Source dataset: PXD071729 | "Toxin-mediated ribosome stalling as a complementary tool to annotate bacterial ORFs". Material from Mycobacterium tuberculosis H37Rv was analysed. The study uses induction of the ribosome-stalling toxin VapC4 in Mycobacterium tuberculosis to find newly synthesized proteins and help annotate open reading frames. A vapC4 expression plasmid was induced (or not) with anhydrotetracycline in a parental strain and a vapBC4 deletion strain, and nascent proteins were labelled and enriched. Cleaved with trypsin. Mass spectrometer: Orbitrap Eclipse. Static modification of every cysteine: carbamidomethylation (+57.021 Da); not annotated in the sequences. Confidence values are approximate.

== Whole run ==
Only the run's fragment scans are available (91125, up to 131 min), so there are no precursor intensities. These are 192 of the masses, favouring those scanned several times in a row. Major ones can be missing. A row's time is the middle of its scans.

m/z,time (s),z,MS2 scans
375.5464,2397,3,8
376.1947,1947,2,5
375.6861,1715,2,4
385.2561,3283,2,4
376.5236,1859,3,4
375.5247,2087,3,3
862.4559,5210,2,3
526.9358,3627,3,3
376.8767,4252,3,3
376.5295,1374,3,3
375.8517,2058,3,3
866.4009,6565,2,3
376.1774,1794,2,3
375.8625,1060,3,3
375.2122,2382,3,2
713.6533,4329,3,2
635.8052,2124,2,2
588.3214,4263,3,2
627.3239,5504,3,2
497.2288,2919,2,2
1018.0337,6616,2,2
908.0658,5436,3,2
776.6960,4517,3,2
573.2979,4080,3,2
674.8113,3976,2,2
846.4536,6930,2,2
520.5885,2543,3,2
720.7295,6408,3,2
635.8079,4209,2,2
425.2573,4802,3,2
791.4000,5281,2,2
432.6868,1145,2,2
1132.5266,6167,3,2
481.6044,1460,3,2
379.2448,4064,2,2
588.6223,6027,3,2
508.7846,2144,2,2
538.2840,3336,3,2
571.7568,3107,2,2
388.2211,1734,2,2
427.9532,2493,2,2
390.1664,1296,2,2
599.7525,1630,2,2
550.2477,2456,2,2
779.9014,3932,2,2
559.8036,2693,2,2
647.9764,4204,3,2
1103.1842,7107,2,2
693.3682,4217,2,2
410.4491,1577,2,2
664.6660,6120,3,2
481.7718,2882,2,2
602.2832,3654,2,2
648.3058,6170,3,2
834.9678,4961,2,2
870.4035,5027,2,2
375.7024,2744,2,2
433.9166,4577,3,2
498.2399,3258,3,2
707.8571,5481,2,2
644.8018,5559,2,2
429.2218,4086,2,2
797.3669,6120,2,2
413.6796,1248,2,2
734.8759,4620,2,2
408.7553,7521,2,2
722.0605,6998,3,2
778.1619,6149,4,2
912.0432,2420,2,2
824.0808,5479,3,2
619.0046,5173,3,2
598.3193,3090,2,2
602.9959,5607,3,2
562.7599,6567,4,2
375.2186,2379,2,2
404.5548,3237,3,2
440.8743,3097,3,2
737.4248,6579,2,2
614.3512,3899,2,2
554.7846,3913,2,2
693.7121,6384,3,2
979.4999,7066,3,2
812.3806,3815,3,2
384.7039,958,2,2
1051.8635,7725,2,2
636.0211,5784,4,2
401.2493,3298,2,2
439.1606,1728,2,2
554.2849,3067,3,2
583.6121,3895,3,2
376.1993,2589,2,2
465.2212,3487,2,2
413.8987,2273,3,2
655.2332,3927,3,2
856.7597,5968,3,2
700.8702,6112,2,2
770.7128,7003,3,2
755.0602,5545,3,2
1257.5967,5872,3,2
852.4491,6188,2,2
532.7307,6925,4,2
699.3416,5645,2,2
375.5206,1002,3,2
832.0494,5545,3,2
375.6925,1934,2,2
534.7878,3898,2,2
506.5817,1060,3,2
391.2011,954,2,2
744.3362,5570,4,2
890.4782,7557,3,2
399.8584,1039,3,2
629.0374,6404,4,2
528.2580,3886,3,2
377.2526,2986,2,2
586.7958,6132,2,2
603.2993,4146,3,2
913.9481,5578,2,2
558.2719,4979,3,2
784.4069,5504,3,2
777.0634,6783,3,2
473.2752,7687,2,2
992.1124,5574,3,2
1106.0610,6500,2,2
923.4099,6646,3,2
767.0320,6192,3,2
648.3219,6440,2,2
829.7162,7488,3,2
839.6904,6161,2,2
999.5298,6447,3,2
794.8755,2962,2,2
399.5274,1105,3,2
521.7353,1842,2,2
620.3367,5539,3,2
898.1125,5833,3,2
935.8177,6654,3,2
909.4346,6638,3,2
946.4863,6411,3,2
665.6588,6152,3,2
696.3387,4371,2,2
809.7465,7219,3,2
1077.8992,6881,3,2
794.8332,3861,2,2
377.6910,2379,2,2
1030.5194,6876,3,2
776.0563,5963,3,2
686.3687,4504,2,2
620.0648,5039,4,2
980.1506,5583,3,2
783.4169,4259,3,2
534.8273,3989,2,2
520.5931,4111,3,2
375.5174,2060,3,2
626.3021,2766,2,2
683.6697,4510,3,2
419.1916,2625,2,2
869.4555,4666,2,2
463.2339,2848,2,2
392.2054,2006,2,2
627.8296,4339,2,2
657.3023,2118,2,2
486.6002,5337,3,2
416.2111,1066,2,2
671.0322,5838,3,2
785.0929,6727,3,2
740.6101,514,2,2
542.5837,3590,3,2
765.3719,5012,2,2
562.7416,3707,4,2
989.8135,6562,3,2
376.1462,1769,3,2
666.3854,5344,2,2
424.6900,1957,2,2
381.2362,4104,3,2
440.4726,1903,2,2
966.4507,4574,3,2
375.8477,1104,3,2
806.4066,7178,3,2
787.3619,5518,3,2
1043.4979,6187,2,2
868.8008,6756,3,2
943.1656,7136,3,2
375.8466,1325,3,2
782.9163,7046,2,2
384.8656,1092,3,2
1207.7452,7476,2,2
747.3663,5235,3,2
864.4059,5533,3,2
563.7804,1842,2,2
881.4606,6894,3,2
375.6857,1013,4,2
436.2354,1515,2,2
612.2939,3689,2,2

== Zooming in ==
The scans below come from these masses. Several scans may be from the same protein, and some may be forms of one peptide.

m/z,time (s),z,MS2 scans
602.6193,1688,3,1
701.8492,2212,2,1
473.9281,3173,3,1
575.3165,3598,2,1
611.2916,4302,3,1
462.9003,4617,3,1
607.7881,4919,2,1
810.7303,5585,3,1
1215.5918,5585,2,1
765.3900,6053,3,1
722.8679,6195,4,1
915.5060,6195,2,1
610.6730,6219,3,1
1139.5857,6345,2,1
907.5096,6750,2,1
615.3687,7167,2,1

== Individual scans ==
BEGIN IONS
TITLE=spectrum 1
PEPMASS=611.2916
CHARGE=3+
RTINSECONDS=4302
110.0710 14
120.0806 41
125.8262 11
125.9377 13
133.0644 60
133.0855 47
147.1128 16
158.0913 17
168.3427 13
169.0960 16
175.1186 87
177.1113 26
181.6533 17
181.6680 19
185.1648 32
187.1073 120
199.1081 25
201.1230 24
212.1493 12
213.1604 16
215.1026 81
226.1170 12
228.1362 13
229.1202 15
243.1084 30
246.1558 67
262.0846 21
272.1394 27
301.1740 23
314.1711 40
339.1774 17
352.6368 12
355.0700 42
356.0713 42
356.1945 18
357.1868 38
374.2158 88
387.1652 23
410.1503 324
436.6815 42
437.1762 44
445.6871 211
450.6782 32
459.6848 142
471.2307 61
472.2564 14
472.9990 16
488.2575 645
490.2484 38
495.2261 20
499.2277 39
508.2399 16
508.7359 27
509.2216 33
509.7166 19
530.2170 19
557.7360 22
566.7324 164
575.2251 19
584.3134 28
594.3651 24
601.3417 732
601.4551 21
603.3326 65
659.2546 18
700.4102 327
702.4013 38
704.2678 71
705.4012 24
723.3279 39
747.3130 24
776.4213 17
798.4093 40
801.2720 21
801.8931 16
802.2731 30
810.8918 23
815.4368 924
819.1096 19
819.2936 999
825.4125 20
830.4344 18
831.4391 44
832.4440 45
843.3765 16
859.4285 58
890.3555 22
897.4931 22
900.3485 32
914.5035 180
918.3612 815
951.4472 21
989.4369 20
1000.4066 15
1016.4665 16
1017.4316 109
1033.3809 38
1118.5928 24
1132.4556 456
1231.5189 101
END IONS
Fragment ions: 158.0913 y1-NH3 | 175.1186 y1 | 185.1648 internal-VI-CO | 187.1073 internal-DV-CO | 213.1604 internal-VI | 215.1026 internal-DV | 228.1362 internal-IN | 243.1084 internal-NQ | 246.1558 y2 | 262.0846 a2 | 301.1740 y5²⁺ | 314.1711 internal-DVV | 352.6368 b5²⁺ | 356.1945 internal-INQ | 357.1868 y3-NH3 | 374.2158 y3 | 410.1503 b6²⁺ | 450.6782 b7-H2O²⁺ | 459.6848 b7²⁺ | 471.2307 y4-NH3 | 488.2575 y4 | 509.2216 b8²⁺ | 530.2170 internal-REED | 566.7324 b9²⁺ | 575.2251 b4 | 584.3134 y5-NH3 | 601.3417 y5 | 700.4102 y6 | 704.2678 b5 | 798.4093 y7-NH3 | 802.2731 b6-NH3 | 815.4368 y7 | 819.2936 b6 | 900.3485 b7-H2O | 914.5035 y8 | 918.3612 b7 | 989.4369 a8 | 1000.4066 b8-NH3 | 1017.4316 b8 | 1132.4556 b9 | 1231.5189 b10
First choice: CEREEDVVDVINQAR - 99%
Source protein: Acetolactate synthase large subunit IlvB1 (ilvB1, P9WG41)

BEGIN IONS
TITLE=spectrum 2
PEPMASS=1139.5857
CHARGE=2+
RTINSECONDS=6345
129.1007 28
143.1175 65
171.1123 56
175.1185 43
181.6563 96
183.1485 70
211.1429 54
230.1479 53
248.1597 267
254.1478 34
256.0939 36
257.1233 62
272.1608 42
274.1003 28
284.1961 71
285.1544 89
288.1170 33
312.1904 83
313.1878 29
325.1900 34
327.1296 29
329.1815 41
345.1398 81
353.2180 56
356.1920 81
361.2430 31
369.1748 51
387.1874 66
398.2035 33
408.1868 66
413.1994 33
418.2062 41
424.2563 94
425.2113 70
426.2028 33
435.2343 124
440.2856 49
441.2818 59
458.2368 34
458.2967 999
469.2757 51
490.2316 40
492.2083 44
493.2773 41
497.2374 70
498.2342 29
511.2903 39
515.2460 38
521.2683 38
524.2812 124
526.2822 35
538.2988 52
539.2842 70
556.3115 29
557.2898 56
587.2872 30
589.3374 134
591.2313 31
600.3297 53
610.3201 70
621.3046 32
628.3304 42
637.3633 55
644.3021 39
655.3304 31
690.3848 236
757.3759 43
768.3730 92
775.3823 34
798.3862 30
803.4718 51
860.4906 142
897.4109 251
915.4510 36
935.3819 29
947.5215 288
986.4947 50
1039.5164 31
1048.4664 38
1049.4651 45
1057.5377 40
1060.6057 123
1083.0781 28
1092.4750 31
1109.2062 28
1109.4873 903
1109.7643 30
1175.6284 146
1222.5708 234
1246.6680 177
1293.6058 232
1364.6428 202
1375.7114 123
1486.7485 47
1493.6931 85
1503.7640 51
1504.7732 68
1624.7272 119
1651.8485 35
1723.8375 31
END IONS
Fragment ions: 129.1007 y1-H2O | 143.1175 a2 | 171.1123 b2 | 230.1479 y2-H2O | 248.1597 y2 | 254.1478 internal-IGT-H2O | 256.0939 internal-GTD-H2O | 272.1608 internal-IGT | 274.1003 internal-GTD | 284.1961 b3 | 288.1170 internal-TDA | 312.1904 internal-PIT | 345.1398 internal-GTDA | 361.2430 y3 | 387.1874 internal-IGTD | 424.2563 b5-H2O | 440.2856 y4-H2O | 458.2967 y4 | 539.2842 b6-H2O | 557.2898 b6 | 589.3374 y5 | 600.3297 a7 | 610.3201 b7-H2O | 628.3304 b7 | 690.3848 y6 | 803.4718 y7 | 860.4906 y8 | 947.5215 y9 | 1060.6057 y10 | 1175.6284 y11 | 1246.6680 y12 | 1375.7114 y13 | 1486.7485 y14-NH3 | 1503.7640 y14 | 1504.7732 y14 isotope
First choice: GLIGTDAFQEADISGITMPITK - 99%
Source protein: Acetolactate synthase large subunit IlvB1 (ilvB1, P9WG41)
Further peaks fit a co-eluting peptide: VGQALSVMEAAIPDEFGEPYR (2+, m/z 1140.05): 175.1185 y1 | 285.1544 b3 | 356.1920 b4 | 435.2343 y3 | 469.2757 b5 | 556.3115 b6 | 897.4109 y7 | 986.4947 b10 | 1057.5377 b11 | 1109.4873 y9 | 1222.5708 y10 | 1293.6058 y11 | 1364.6428 y12 | 1493.6931 y13 | 1624.7272 y14

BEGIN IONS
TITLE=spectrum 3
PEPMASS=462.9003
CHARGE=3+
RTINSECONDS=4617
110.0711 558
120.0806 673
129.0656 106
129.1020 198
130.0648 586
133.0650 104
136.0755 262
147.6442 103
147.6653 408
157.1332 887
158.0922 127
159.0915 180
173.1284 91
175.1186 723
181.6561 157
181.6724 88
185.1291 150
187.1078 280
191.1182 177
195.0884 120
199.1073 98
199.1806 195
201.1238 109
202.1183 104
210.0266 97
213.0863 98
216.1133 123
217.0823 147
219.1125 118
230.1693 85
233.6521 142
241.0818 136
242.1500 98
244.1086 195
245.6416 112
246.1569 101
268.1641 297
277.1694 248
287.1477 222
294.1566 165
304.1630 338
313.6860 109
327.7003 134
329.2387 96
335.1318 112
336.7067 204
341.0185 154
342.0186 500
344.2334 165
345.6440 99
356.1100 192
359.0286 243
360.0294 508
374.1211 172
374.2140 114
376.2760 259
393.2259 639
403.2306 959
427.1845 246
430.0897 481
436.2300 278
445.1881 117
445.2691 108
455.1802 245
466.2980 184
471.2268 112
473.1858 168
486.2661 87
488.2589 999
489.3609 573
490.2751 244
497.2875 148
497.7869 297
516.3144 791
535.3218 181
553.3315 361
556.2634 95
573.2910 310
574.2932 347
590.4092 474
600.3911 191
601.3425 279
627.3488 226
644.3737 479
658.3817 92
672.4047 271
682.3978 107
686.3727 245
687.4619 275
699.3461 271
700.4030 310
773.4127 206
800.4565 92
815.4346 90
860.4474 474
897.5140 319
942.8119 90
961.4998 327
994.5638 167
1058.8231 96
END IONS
Against scan 1, the neutral mass is about 445.17 Da lighter. Shared peaks include that scan's y1, y2, y3, y4, y5, y6 and y7. Shifted by that mass: that scan's b6 to 374.1211 (b3 here), b7 to 473.1858 (b4 here).
Fragment ions: 158.0922 y1-NH3 | 175.1186 y1 | 241.0818 b2-H2O | 246.1569 y2 | 356.1100 b3-H2O | 374.1211 b3 | 374.2140 y3 | 455.1802 b4-H2O | 471.2268 y4-NH3 | 473.1858 b4 | 488.2589 y4 | 601.3425 y5 | 700.4030 y6 | 815.4346 y7
First choice: EEDVVDVINQAR - 90%
Source protein: Acetolactate synthase large subunit IlvB1 (ilvB1, P9WG41)
Further peaks fit a co-eluting peptide: HGVVPPLLHFNR (3+, m/z 462.60): 195.0884 b2 | 294.1566 b3 | 393.2259 b4 | 436.2300 y3 | 490.2751 b5 | 573.2910 y4 | 686.3727 y5

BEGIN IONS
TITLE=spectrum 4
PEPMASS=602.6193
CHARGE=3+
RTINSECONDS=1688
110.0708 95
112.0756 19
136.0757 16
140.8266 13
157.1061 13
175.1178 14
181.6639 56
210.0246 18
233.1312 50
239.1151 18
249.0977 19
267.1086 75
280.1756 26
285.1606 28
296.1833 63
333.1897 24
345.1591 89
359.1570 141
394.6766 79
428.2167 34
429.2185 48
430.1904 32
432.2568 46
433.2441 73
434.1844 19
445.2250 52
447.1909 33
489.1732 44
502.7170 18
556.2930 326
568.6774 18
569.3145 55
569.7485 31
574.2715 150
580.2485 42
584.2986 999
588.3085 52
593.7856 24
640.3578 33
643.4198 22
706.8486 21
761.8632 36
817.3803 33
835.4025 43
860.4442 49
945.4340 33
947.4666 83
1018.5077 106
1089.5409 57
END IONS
Fragment ions: 110.0708 immonium H | 136.0757 immonium Y | 175.1178 y1 | 239.1151 a2 | 249.0977 b2-H2O | 267.1086 b2 | 285.1606 y5²⁺ | 333.1897 y3 | 359.1570 b7²⁺ | 394.6766 b8²⁺ | 430.1904 b9²⁺ | 432.2568 y4 | 434.1844 b4-H2O | 569.3145 y5 | 580.2485 b6 | 640.3578 y6 | 761.8632 y16-NH3²⁺ | 860.4442 y8 | 947.4666 y9 | 1018.5077 y10 | 1089.5409 y11
First choice: HEQGAGHAASGYAHVTGR - 99%
Source protein: Acetolactate synthase large subunit IlvB1 (ilvB1, P9WG41)

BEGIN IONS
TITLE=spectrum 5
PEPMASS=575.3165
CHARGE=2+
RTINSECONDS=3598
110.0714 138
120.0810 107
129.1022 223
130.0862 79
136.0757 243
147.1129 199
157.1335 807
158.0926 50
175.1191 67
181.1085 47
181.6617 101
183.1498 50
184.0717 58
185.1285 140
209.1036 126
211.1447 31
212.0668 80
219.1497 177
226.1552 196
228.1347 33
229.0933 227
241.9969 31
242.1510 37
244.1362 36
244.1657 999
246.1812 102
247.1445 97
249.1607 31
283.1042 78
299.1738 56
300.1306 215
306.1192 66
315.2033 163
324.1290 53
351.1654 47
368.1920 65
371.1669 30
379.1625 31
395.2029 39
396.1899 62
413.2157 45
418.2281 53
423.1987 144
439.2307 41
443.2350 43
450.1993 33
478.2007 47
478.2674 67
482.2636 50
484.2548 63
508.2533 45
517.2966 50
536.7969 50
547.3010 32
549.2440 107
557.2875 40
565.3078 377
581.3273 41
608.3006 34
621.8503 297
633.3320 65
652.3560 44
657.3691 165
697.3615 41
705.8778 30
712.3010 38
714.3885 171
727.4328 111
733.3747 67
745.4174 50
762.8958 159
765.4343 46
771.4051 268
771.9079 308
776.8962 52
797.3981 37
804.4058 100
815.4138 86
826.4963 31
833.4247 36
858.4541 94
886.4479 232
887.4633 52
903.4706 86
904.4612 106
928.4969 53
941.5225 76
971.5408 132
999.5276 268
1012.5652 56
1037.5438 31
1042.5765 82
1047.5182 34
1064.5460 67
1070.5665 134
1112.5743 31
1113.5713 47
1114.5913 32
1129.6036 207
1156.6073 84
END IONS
Fragment ions: 110.0714 immonium H | 129.1022 y1-H2O | 130.0862 y1-NH3 | 147.1129 y1 | 181.1085 a2 | 209.1036 b2 | 246.1812 y2 | 306.1192 b3-H2O | 324.1290 b3 | 395.2029 a4 | 418.2281 y4 | 423.1987 b4 | 517.2966 y5 | 633.3320 b6 | 714.3885 b7-H2O | 727.4328 y7 | 771.4051 b8-H2O | 826.4963 y8 | 886.4479 b9-H2O | 904.4612 b9 | 941.5225 y9 | 1012.5652 y10
First choice: HADVPIVGDVK - 99%
Source protein: Acetolactate synthase large subunit IlvB1 (ilvB1, P9WG41)
Further peaks fit a co-eluting peptide: AINNALGGNRPAVYAPK (3+, m/z 575.98): 185.1285 b2 | 244.1657 y2 | 315.2033 y3 | 413.2157 b4 | 478.2674 y4 | 745.4174 y7 | 1129.6036 y11

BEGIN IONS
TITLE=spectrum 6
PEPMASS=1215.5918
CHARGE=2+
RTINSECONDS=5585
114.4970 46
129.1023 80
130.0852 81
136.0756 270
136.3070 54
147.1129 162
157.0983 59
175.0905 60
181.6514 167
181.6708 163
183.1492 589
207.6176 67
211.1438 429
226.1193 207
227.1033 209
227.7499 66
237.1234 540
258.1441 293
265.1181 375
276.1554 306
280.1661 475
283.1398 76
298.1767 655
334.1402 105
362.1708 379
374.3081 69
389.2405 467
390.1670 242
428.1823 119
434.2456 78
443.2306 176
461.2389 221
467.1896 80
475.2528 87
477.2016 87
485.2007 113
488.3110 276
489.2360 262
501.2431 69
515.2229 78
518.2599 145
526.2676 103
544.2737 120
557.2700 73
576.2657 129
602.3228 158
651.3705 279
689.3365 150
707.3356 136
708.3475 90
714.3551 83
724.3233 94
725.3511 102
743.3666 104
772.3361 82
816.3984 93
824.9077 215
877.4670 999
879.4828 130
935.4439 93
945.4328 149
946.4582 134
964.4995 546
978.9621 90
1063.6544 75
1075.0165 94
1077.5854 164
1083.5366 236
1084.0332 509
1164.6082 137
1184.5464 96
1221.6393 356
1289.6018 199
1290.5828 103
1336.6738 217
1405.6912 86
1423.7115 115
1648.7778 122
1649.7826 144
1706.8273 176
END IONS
Fragment ions: 129.1023 y1-H2O | 130.0852 y1-NH3 | 136.0756 immonium Y | 147.1129 y1 | 183.1492 internal-PL-CO | 211.1438 internal-PL | 226.1193 internal-PQ | 227.1033 internal-PE | 237.1234 a2 | 258.1441 y2-H2O | 265.1181 b2 | 276.1554 y2 | 280.1661 internal-PLS-H2O | 283.1398 internal-GPQ | 298.1767 internal-PLS | 362.1708 b3 | 389.2405 y3 | 390.1670 internal-PEY | 461.2389 internal-YPLS | 475.2528 b4 | 477.2016 internal-SPEY | 485.2007 internal-PQSDG | 488.3110 y4 | 489.2360 internal-PEYV | 518.2599 internal-PLSYG | 544.2737 b5-H2O | 602.3228 y11-H2O²⁺ | 651.3705 y5 | 707.3356 b6-H2O | 725.3511 b6 | 816.3984 y15-NH3²⁺ | 824.9077 y15²⁺ | 877.4670 y7 | 964.4995 y8 | 1075.0165 y20-NH3²⁺ | 1077.5854 y9 | 1083.5366 y20²⁺ | 1084.0332 y20²⁺ isotope | 1164.6082 y10 | 1221.6393 y11 | 1336.6738 y12 | 1405.6912 y13-H2O | 1423.7115 y13
First choice: TYPLSYGPQSDGSLSPEYVIEK - 99%
Source protein: Acetolactate synthase large subunit IlvB1 (ilvB1, P9WG41)

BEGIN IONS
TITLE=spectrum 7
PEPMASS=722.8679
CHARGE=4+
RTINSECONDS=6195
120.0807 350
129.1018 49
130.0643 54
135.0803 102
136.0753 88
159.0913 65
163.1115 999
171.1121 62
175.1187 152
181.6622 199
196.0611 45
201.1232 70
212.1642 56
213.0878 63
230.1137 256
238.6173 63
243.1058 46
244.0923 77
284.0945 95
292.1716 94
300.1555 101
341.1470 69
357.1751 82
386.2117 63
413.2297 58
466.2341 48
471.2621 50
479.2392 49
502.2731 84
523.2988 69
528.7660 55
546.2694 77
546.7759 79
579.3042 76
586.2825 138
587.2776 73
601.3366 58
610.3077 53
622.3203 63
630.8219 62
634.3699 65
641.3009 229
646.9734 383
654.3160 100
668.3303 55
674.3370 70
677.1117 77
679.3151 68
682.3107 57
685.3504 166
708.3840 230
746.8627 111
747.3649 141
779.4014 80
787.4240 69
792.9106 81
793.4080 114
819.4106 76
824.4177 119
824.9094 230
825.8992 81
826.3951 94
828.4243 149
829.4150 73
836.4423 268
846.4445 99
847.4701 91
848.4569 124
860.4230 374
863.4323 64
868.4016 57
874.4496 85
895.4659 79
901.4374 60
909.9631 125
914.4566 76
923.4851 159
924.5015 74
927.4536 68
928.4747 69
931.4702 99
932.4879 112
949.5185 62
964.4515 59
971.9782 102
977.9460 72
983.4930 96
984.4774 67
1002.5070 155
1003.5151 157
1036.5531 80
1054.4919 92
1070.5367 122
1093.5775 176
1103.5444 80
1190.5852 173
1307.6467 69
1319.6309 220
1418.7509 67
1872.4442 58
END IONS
Fragment ions: 120.0807 immonium F | 159.0913 immonium W | 171.1121 b2 | 175.1187 y1 | 300.1555 b3 | 341.1470 internal-AGPD | 479.2392 y11³⁺ | 622.3203 y10-CH4SO²⁺ | 634.3699 y5 | 654.3160 y10²⁺ | 746.8627 y12²⁺ | 747.3649 y12²⁺ isotope | 792.9106 y14-CH4SO²⁺ | 793.4080 y14-CH4SO²⁺ isotope | 824.4177 b9 | 824.9094 y14²⁺ | 828.4243 y15-CH4SO²⁺ | 860.4230 y15²⁺ | 895.4659 y7 | 901.4374 y16-NH3²⁺ | 909.9631 y16²⁺ | 923.4851 b10 | 983.4930 y17²⁺ | 1070.5367 b11 | 1307.6467 y10
First choice: LGEIAGPDAVFVAGVGQHQM(+15.99)W(+3.99)AAQFIR - 85%; none of these - 15%
Source protein: Acetolactate synthase large subunit IlvB1 (ilvB1, P9WG41)

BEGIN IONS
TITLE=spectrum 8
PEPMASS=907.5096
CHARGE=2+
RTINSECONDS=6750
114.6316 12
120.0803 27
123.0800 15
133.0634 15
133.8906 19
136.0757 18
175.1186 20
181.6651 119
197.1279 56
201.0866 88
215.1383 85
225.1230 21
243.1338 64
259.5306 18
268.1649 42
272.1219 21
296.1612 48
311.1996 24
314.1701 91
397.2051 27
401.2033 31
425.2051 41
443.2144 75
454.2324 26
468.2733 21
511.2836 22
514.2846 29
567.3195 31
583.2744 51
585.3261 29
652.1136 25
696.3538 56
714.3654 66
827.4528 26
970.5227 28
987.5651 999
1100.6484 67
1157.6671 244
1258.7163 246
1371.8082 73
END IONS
Fragment ions: 175.1186 y1 | 197.1279 internal-PV | 201.0866 internal-AE | 215.1383 a2 | 225.1230 b2-H2O | 243.1338 b2 | 268.1649 internal-GIP | 296.1612 b3-H2O | 314.1701 b3 | 401.2033 internal-ELTG | 425.2051 b4-H2O | 443.2144 b4 | 696.3538 b7-H2O | 714.3654 b7 | 827.4528 b8 | 987.5651 y9 | 1100.6484 y10 | 1157.6671 y11 | 1258.7163 y12 | 1371.8082 y13
First choice: ELAELTGIPVVTTLMAR - 99%
Source protein: Acetolactate synthase large subunit IlvB1 (ilvB1, P9WG41)

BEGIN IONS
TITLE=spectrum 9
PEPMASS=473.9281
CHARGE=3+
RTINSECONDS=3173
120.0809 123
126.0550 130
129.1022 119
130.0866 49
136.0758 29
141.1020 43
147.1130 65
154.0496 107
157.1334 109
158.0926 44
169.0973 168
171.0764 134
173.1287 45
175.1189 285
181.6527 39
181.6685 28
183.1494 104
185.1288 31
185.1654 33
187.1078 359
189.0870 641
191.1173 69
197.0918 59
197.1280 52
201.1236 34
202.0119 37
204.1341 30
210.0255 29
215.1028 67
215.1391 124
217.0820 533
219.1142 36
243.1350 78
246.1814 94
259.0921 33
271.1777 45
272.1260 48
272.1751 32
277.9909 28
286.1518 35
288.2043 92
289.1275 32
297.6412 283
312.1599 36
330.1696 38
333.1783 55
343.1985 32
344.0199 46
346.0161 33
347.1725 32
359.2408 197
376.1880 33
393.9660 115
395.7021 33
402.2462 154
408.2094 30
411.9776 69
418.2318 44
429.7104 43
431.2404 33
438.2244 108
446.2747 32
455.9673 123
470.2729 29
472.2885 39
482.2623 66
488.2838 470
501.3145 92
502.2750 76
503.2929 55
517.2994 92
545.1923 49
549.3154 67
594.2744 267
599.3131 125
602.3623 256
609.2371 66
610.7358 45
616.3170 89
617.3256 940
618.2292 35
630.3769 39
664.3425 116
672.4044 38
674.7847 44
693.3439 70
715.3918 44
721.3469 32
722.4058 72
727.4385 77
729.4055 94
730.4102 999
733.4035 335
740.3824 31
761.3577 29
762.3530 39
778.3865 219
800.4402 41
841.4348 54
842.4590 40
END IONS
Against scan 5, the neutral mass is about 270.14 Da heavier. Shared peaks include scan 5's y1, y2, y4, y5 and y7. Shifted by that mass: scan 5's b3 to 594.2744 (b5 here), b4 to 693.3439 (b6 here).
Fragment ions: 129.1022 y1-H2O | 130.0866 y1-NH3 | 147.1130 y1 | 246.1814 y2 | 289.1275 b5-NH3²⁺ | 297.6412 b5²⁺ | 343.1985 y3-H2O | 347.1725 b6²⁺ | 395.7021 b7²⁺ | 408.2094 b3 | 418.2318 y4 | 517.2994 y5 | 594.2744 b5 | 630.3769 y6 | 693.3439 b6 | 727.4385 y7
First choice: NRHADVPIVGDVK - 90%
Source protein: Acetolactate synthase large subunit IlvB1 (ilvB1, P9WG41)
Further peaks fit a co-eluting peptide: SEIEEALR (2+, m/z 473.75): 175.1189 y1 | 217.0820 b2 | 288.2043 y2 | 359.2408 y3 | 488.2838 y4 | 617.3256 y5 | 730.4102 y6

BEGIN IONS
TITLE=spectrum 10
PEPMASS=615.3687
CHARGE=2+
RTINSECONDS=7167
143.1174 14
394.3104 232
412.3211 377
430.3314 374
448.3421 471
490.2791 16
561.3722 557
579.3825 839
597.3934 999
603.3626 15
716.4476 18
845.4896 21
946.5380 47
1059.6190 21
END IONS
Fragment ions: 143.1174 a2 | 490.2791 y4 | 603.3626 y5 | 716.4476 y6 | 845.4896 y7 | 946.5380 y8 | 1059.6190 y9
First choice: AVITELIAMLR - 90%
Source protein: Acetolactate synthase large subunit IlvB1 (ilvB1, P9WG41)

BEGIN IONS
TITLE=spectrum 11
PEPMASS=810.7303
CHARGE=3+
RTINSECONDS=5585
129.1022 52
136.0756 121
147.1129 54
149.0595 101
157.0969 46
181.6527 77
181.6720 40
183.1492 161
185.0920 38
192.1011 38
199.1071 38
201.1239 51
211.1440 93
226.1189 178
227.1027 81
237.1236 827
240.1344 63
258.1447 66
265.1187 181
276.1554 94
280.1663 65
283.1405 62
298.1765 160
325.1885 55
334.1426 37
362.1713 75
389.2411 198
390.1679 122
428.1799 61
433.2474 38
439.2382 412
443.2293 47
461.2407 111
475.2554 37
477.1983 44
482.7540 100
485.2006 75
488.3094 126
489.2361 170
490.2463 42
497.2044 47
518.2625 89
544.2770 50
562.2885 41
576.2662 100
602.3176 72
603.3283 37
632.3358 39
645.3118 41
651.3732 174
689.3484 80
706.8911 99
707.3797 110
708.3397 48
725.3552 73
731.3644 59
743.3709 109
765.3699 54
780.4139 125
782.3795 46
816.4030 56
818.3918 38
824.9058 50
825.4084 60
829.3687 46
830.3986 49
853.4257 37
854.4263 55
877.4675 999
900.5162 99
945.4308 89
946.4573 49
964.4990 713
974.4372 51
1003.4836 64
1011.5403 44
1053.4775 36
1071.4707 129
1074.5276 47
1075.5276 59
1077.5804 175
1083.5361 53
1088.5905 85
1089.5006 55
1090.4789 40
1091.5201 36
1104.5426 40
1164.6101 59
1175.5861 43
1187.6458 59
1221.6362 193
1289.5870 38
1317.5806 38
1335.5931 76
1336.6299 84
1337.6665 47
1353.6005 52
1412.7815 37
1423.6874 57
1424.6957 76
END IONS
Same neutral mass as scan 6, at another charge and at about the same time. Recurring here: that scan's y7, y8, y9, y10, y11, y13, y15²⁺ and y20²⁺.
Fragment ions: 129.1022 y1-H2O | 136.0756 immonium Y | 147.1129 y1 | 157.0969 internal-SP-CO | 183.1492 internal-PL-CO | 185.0920 internal-SP | 199.1071 internal-PE-CO | 201.1239 internal-LS | 211.1440 internal-PL | 226.1189 internal-PQ | 227.1027 internal-PE | 237.1236 a2 | 258.1447 y2-H2O | 265.1187 b2 | 276.1554 y2 | 280.1663 internal-PLS-H2O | 283.1405 internal-GPQ | 298.1765 internal-PLS | 362.1713 b3 | 389.2411 y3 | 390.1679 internal-PEY | 428.1799 internal-PQSD | 439.2382 y7²⁺ | 461.2407 internal-YPLS | 475.2554 b4 | 477.1983 internal-SPEY | 482.7540 y8²⁺ | 485.2006 internal-PQSDG | 488.3094 y4 | 489.2361 internal-PEYV | 518.2625 internal-PLSYG | 544.2770 b5-H2O | 562.2885 b5 | 602.3176 y11-H2O²⁺ | 651.3732 y5 | 725.3552 b6 | 731.3644 internal-PEYVIE | 780.4139 y6 | 782.3795 b7 | 816.4030 y15-NH3²⁺ | 824.9058 y15²⁺ | 825.4084 y15²⁺ isotope | 853.4257 y16²⁺ | 877.4675 y7 | 964.4990 y8 | 1074.5276 y20-H2O²⁺ | 1077.5804 y9 | 1083.5361 y20²⁺ | 1164.6101 y10 | 1221.6362 y11 | 1335.5931 b13-H2O | 1353.6005 b13 | 1423.6874 y13 | 1424.6957 y13 isotope
First choice: TYPLSYGPQSDGSLSPEYVIEK - 99%
Source protein: Acetolactate synthase large subunit IlvB1 (ilvB1, P9WG41)

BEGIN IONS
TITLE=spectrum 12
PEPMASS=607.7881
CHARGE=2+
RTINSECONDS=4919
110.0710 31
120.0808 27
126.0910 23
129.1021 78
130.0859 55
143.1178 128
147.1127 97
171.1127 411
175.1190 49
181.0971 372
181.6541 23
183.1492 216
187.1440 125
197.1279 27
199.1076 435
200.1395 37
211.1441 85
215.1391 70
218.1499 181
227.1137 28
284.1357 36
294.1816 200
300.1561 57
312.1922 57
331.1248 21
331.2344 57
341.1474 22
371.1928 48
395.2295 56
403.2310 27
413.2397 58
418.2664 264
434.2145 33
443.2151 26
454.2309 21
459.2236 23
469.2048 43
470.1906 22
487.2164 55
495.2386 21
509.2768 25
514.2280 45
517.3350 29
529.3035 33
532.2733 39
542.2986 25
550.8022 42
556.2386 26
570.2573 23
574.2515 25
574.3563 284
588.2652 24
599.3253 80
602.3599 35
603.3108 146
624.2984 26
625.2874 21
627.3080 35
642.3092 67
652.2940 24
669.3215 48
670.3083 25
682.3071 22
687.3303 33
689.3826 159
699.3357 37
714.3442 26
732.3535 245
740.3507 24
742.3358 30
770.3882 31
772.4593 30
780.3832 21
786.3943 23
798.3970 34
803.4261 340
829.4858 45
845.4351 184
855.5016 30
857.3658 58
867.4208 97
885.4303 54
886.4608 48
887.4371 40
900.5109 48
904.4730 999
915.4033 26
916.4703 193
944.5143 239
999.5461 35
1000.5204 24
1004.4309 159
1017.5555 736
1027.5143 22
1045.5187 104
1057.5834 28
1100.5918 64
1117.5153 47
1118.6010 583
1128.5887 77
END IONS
Fragment ions: 110.0710 immonium H | 120.0808 immonium F | 183.1492 a2 | 211.1441 b2 | 227.1137 y2 | 284.1357 y3 | 514.2280 y5 | 570.2573 b5-H2O | 588.2652 b5 | 627.3080 y6 | 742.3358 y7 | 857.3658 y8 | 1004.4309 y9 | 1117.5153 y10
First choice: PLFDDITEGHA - 90%
Source protein: Acetolactate synthase large subunit IlvB1 (ilvB1, P9WG41)

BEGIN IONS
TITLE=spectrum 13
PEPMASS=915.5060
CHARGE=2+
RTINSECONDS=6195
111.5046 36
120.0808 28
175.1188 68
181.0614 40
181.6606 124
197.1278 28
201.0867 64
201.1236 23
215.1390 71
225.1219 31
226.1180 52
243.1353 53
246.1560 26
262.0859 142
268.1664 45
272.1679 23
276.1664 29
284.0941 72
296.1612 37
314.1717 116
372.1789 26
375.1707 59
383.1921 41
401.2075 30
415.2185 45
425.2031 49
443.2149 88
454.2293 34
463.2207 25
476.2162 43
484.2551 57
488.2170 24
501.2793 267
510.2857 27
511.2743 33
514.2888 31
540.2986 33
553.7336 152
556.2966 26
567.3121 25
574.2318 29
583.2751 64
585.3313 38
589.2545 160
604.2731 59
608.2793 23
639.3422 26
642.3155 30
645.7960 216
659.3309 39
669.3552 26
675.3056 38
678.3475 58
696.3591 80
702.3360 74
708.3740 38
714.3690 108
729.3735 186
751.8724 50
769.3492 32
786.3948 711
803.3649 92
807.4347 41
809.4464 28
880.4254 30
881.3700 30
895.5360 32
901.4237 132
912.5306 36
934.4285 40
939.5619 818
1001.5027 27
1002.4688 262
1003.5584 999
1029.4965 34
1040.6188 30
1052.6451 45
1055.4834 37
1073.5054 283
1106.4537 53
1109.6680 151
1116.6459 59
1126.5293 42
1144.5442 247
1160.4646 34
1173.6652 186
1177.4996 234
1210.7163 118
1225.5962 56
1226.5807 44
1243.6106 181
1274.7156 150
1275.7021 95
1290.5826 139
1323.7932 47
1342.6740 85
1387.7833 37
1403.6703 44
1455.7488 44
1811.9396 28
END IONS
Compared with scan 8, the neutral mass is about 15.99 Da heavier. The peaks in common include scan 8's b2, b3, b4, b7 and y1. Moved by the same mass: scan 8's y9 to 1003.5584, y10 to 1116.6459, y11 to 1173.6652, y12 to 1274.7156, y13 to 1387.7833.
Fragment ions: 175.1188 y1 | 215.1390 a2 | 225.1219 b2-H2O | 243.1353 b2 | 246.1560 y2 | 268.1664 internal-GIP | 296.1612 b3-H2O | 314.1717 b3 | 415.2185 a4 | 425.2031 b4-H2O | 443.2149 b4 | 463.2207 internal-TTLM(+15.99) | 556.2966 b5 | 639.3422 b6-H2O | 696.3591 b7-H2O | 708.3740 y6 | 714.3690 b7 | 807.4347 y7 | 809.4464 b8-H2O | 939.5619 y9-CH4SO | 1003.5584 y9 | 1052.6451 y10-CH4SO | 1109.6680 y11-CH4SO | 1116.6459 y10 | 1173.6652 y11 | 1210.7163 y12-CH4SO | 1274.7156 y12 | 1323.7932 y13-CH4SO | 1387.7833 y13
First choice: ELAELTGIPVVTTLM(+15.99)AR - 99%
Source protein: Acetolactate synthase large subunit IlvB1 (ilvB1, P9WG41)
Further peaks fit a co-eluting peptide: NM(+15.99)ITGAAQMDGAILVVAATDGPMPQTR (3+, m/z 915.78): 262.0859 b2 | 276.1664 y2 | 375.1707 b3 | 476.2162 b4 | 501.2793 y4 | 604.2731 b6 | 729.3735 y6 | 786.3948 y7 | 901.4237 y8 | 1002.4688 y9 | 1073.5054 y10 | 1106.4537 b11 | 1144.5442 y11 | 1177.4996 b12 | 1243.6106 y12 | 1290.5826 b13 | 1342.6740 y13 | 1403.6703 b14 | 1811.9396 y18

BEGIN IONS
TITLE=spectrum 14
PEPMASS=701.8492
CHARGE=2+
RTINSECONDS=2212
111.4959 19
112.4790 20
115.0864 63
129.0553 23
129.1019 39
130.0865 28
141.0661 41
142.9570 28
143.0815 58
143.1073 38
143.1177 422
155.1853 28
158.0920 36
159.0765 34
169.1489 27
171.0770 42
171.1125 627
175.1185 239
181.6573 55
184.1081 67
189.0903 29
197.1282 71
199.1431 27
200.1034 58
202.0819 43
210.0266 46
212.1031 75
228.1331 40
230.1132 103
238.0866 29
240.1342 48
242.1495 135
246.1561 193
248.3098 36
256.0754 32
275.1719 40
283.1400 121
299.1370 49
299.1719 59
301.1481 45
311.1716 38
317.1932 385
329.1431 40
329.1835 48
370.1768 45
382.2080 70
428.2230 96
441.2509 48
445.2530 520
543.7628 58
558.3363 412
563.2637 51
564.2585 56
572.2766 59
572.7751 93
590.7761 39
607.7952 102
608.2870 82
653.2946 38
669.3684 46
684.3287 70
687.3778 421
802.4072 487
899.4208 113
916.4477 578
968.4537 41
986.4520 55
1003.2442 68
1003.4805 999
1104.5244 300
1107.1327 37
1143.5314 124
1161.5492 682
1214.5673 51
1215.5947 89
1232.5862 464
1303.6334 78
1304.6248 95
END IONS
Fragment ions: 115.0864 internal-AA-CO | 141.0661 internal-GT-H2O | 143.0815 internal-AA | 143.1177 a2 | 158.0920 y1-NH3 | 159.0765 internal-GT | 171.1125 b2 | 175.1185 y1 | 200.1034 internal-QA | 202.0819 internal-SN | 212.1031 internal-AGT-H2O | 230.1132 internal-AGT | 242.1495 b3 | 246.1561 y2 | 299.1719 b4 | 301.1481 internal-AAGT | 317.1932 y3 | 382.2080 b5-H2O | 428.2230 y4-NH3 | 445.2530 y4 | 543.7628 y10-H2O²⁺ | 558.3363 y5 | 572.2766 y11-H2O²⁺ | 607.7952 y12-H2O²⁺ | 608.2870 y12-NH3²⁺ | 669.3684 y6-H2O | 687.3778 y6 | 802.4072 y7 | 899.4208 y8-NH3 | 916.4477 y8 | 986.4520 y9-NH3 | 1003.4805 y9 | 1104.5244 y10 | 1143.5314 y11-H2O | 1161.5492 y11 | 1214.5673 y12-H2O | 1232.5862 y12 | 1303.6334 y13
First choice: VAAGTSNDEIQAAR - 99%
Source protein: Acetolactate synthase large subunit IlvB1 (ilvB1, P9WG41)

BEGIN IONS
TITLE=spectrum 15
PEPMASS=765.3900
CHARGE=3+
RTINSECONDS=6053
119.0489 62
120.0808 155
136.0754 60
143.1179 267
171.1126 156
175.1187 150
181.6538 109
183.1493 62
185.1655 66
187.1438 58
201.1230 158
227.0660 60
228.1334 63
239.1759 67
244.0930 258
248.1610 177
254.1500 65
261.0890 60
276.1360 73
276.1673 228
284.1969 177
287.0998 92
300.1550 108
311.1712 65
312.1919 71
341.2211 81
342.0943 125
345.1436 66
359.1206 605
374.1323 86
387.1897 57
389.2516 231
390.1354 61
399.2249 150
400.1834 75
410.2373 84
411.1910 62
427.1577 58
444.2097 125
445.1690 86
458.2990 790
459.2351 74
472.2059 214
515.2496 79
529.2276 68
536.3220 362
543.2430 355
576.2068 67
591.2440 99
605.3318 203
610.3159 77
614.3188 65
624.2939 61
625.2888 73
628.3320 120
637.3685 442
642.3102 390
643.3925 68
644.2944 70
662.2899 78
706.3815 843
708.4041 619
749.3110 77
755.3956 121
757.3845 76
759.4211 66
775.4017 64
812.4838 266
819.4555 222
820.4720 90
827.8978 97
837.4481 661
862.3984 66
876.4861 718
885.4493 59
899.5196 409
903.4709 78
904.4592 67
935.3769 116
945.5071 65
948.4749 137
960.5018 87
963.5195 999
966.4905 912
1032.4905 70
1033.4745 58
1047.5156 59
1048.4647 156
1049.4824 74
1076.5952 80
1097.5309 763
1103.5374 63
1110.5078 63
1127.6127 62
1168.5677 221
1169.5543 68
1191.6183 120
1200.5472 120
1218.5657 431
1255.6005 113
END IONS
Compared with scan 2, the neutral mass is about 15.99 Da heavier. The peaks in common include that scan's b2, b3, b7, y2 and y4. Shifted by that mass: scan 2's y5 to 605.3318, y6 to 706.3815, y7 to 819.4555, y8 to 876.4861, y9 to 963.5195.
Fragment ions: 120.0808 immonium F | 143.1179 a2 | 171.1126 b2 | 248.1610 y2 | 284.1969 b3 | 300.1550 internal-ADI | 312.1919 internal-PIT | 341.2211 b4 | 345.1436 internal-GTDA | 387.1897 internal-IGTD | 410.2373 y7²⁺ | 458.2990 y4 | 605.3318 y5 | 610.3159 b7-H2O | 628.3320 b7 | 706.3815 y6 | 757.3845 b8-H2O | 775.4017 b8 | 812.4838 y8-CH4SO | 819.4555 y7 | 876.4861 y8 | 885.4493 b9-H2O | 899.5196 y9-CH4SO | 903.4709 b9 | 945.5071 y9-H2O | 963.5195 y9 | 1032.4905 b10 | 1076.5952 y10 | 1103.5374 b11 | 1191.6183 y11 | 1200.5472 b12-H2O | 1218.5657 b12
First choice: GLIGTDAFQEADISGITM(+15.99)PITK - 99%
Source protein: Acetolactate synthase large subunit IlvB1 (ilvB1, P9WG41)
Further peaks fit a co-eluting peptide: DQDIAVIGGGDSAMEEATFLTR (3+, m/z 766.03): 175.1187 y1 | 244.0930 b2 | 276.1673 y2 | 359.1206 b3 | 389.2516 y3 | 472.2059 b4 | 536.3220 y4 | 543.2430 b5 | 637.3685 y5 | 642.3102 b6 | 708.4041 y6 | 755.3956 b7 | 837.4481 y7 | 966.4905 y8 | 1097.5309 y9 | 1168.5677 y10 | 1255.6005 y11

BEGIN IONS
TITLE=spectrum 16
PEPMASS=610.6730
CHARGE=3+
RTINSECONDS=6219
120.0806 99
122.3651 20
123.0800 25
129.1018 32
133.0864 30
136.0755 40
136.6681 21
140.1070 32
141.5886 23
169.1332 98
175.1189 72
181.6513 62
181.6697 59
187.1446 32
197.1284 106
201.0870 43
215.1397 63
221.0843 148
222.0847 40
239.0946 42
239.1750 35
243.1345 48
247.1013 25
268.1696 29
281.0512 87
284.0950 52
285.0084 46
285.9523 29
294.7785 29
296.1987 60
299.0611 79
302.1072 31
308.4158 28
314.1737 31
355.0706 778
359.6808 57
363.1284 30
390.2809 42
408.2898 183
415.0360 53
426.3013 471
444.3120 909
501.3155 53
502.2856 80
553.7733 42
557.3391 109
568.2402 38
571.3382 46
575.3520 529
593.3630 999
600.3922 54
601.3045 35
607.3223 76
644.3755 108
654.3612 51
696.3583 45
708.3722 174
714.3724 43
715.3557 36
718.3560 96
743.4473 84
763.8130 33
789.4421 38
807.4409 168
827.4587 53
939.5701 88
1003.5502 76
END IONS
Same neutral mass as scan 13, in a different charge state and at about the same time. The peaks in common include that scan's b2, b3, b7, y1, y6, y7 and y9.
Fragment ions: 175.1189 y1 | 215.1397 a2 | 243.1345 b2 | 314.1737 b3 | 502.2856 y9²⁺ | 607.3223 y5 | 644.3755 y6-CH4SO | 696.3583 b7-H2O | 708.3722 y6 | 714.3724 b7 | 743.4473 y7-CH4SO | 789.4421 y7-H2O | 807.4409 y7 | 827.4587 b8 | 939.5701 y9-CH4SO | 1003.5502 y9
First choice: ELAELTGIPVVTTLM(+15.99)AR - 90%
Source protein: Acetolactate synthase large subunit IlvB1 (ilvB1, P9WG41)

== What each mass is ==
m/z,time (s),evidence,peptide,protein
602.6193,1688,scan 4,HEQGAGHAASGYAHVTGR,ilvB1
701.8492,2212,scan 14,VAAGTSNDEIQAAR,ilvB1
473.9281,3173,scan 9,NRHADVPIVGDVK,ilvB1
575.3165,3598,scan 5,HADVPIVGDVK,ilvB1
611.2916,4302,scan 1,CEREEDVVDVINQAR,ilvB1
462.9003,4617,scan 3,EEDVVDVINQAR,ilvB1
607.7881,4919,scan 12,PLFDDITEGHA,ilvB1
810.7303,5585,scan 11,TYPLSYGPQSDGSLSPEYVIEK,ilvB1
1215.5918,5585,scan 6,TYPLSYGPQSDGSLSPEYVIEK,ilvB1
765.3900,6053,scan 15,GLIGTDAFQEADISGITM(+15.99)PITK,ilvB1
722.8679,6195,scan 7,LGEIAGPDAVFVAGVGQHQM(+15.99)W(+3.99)AAQFIR,ilvB1
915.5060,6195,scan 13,ELAELTGIPVVTTLM(+15.99)AR,ilvB1
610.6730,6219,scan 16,ELAELTGIPVVTTLM(+15.99)AR,ilvB1
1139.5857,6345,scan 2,GLIGTDAFQEADISGITMPITK,ilvB1
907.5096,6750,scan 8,ELAELTGIPVVTTLMAR,ilvB1
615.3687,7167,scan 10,AVITELIAMLR,ilvB1

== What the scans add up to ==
- Scans 1, 2, 3, 4, 5, 6, 7, 8, 9, 10, 11, 12, 13, 14, 15 and 16: 12 peptides of Acetolactate synthase large subunit IlvB1 (ilvB1, P9WG41). These scans cover residues 84-101, 140-161, 260-276, 345-368, 391-439, 554-568, 591-604 and 608-618 of its 618 residues.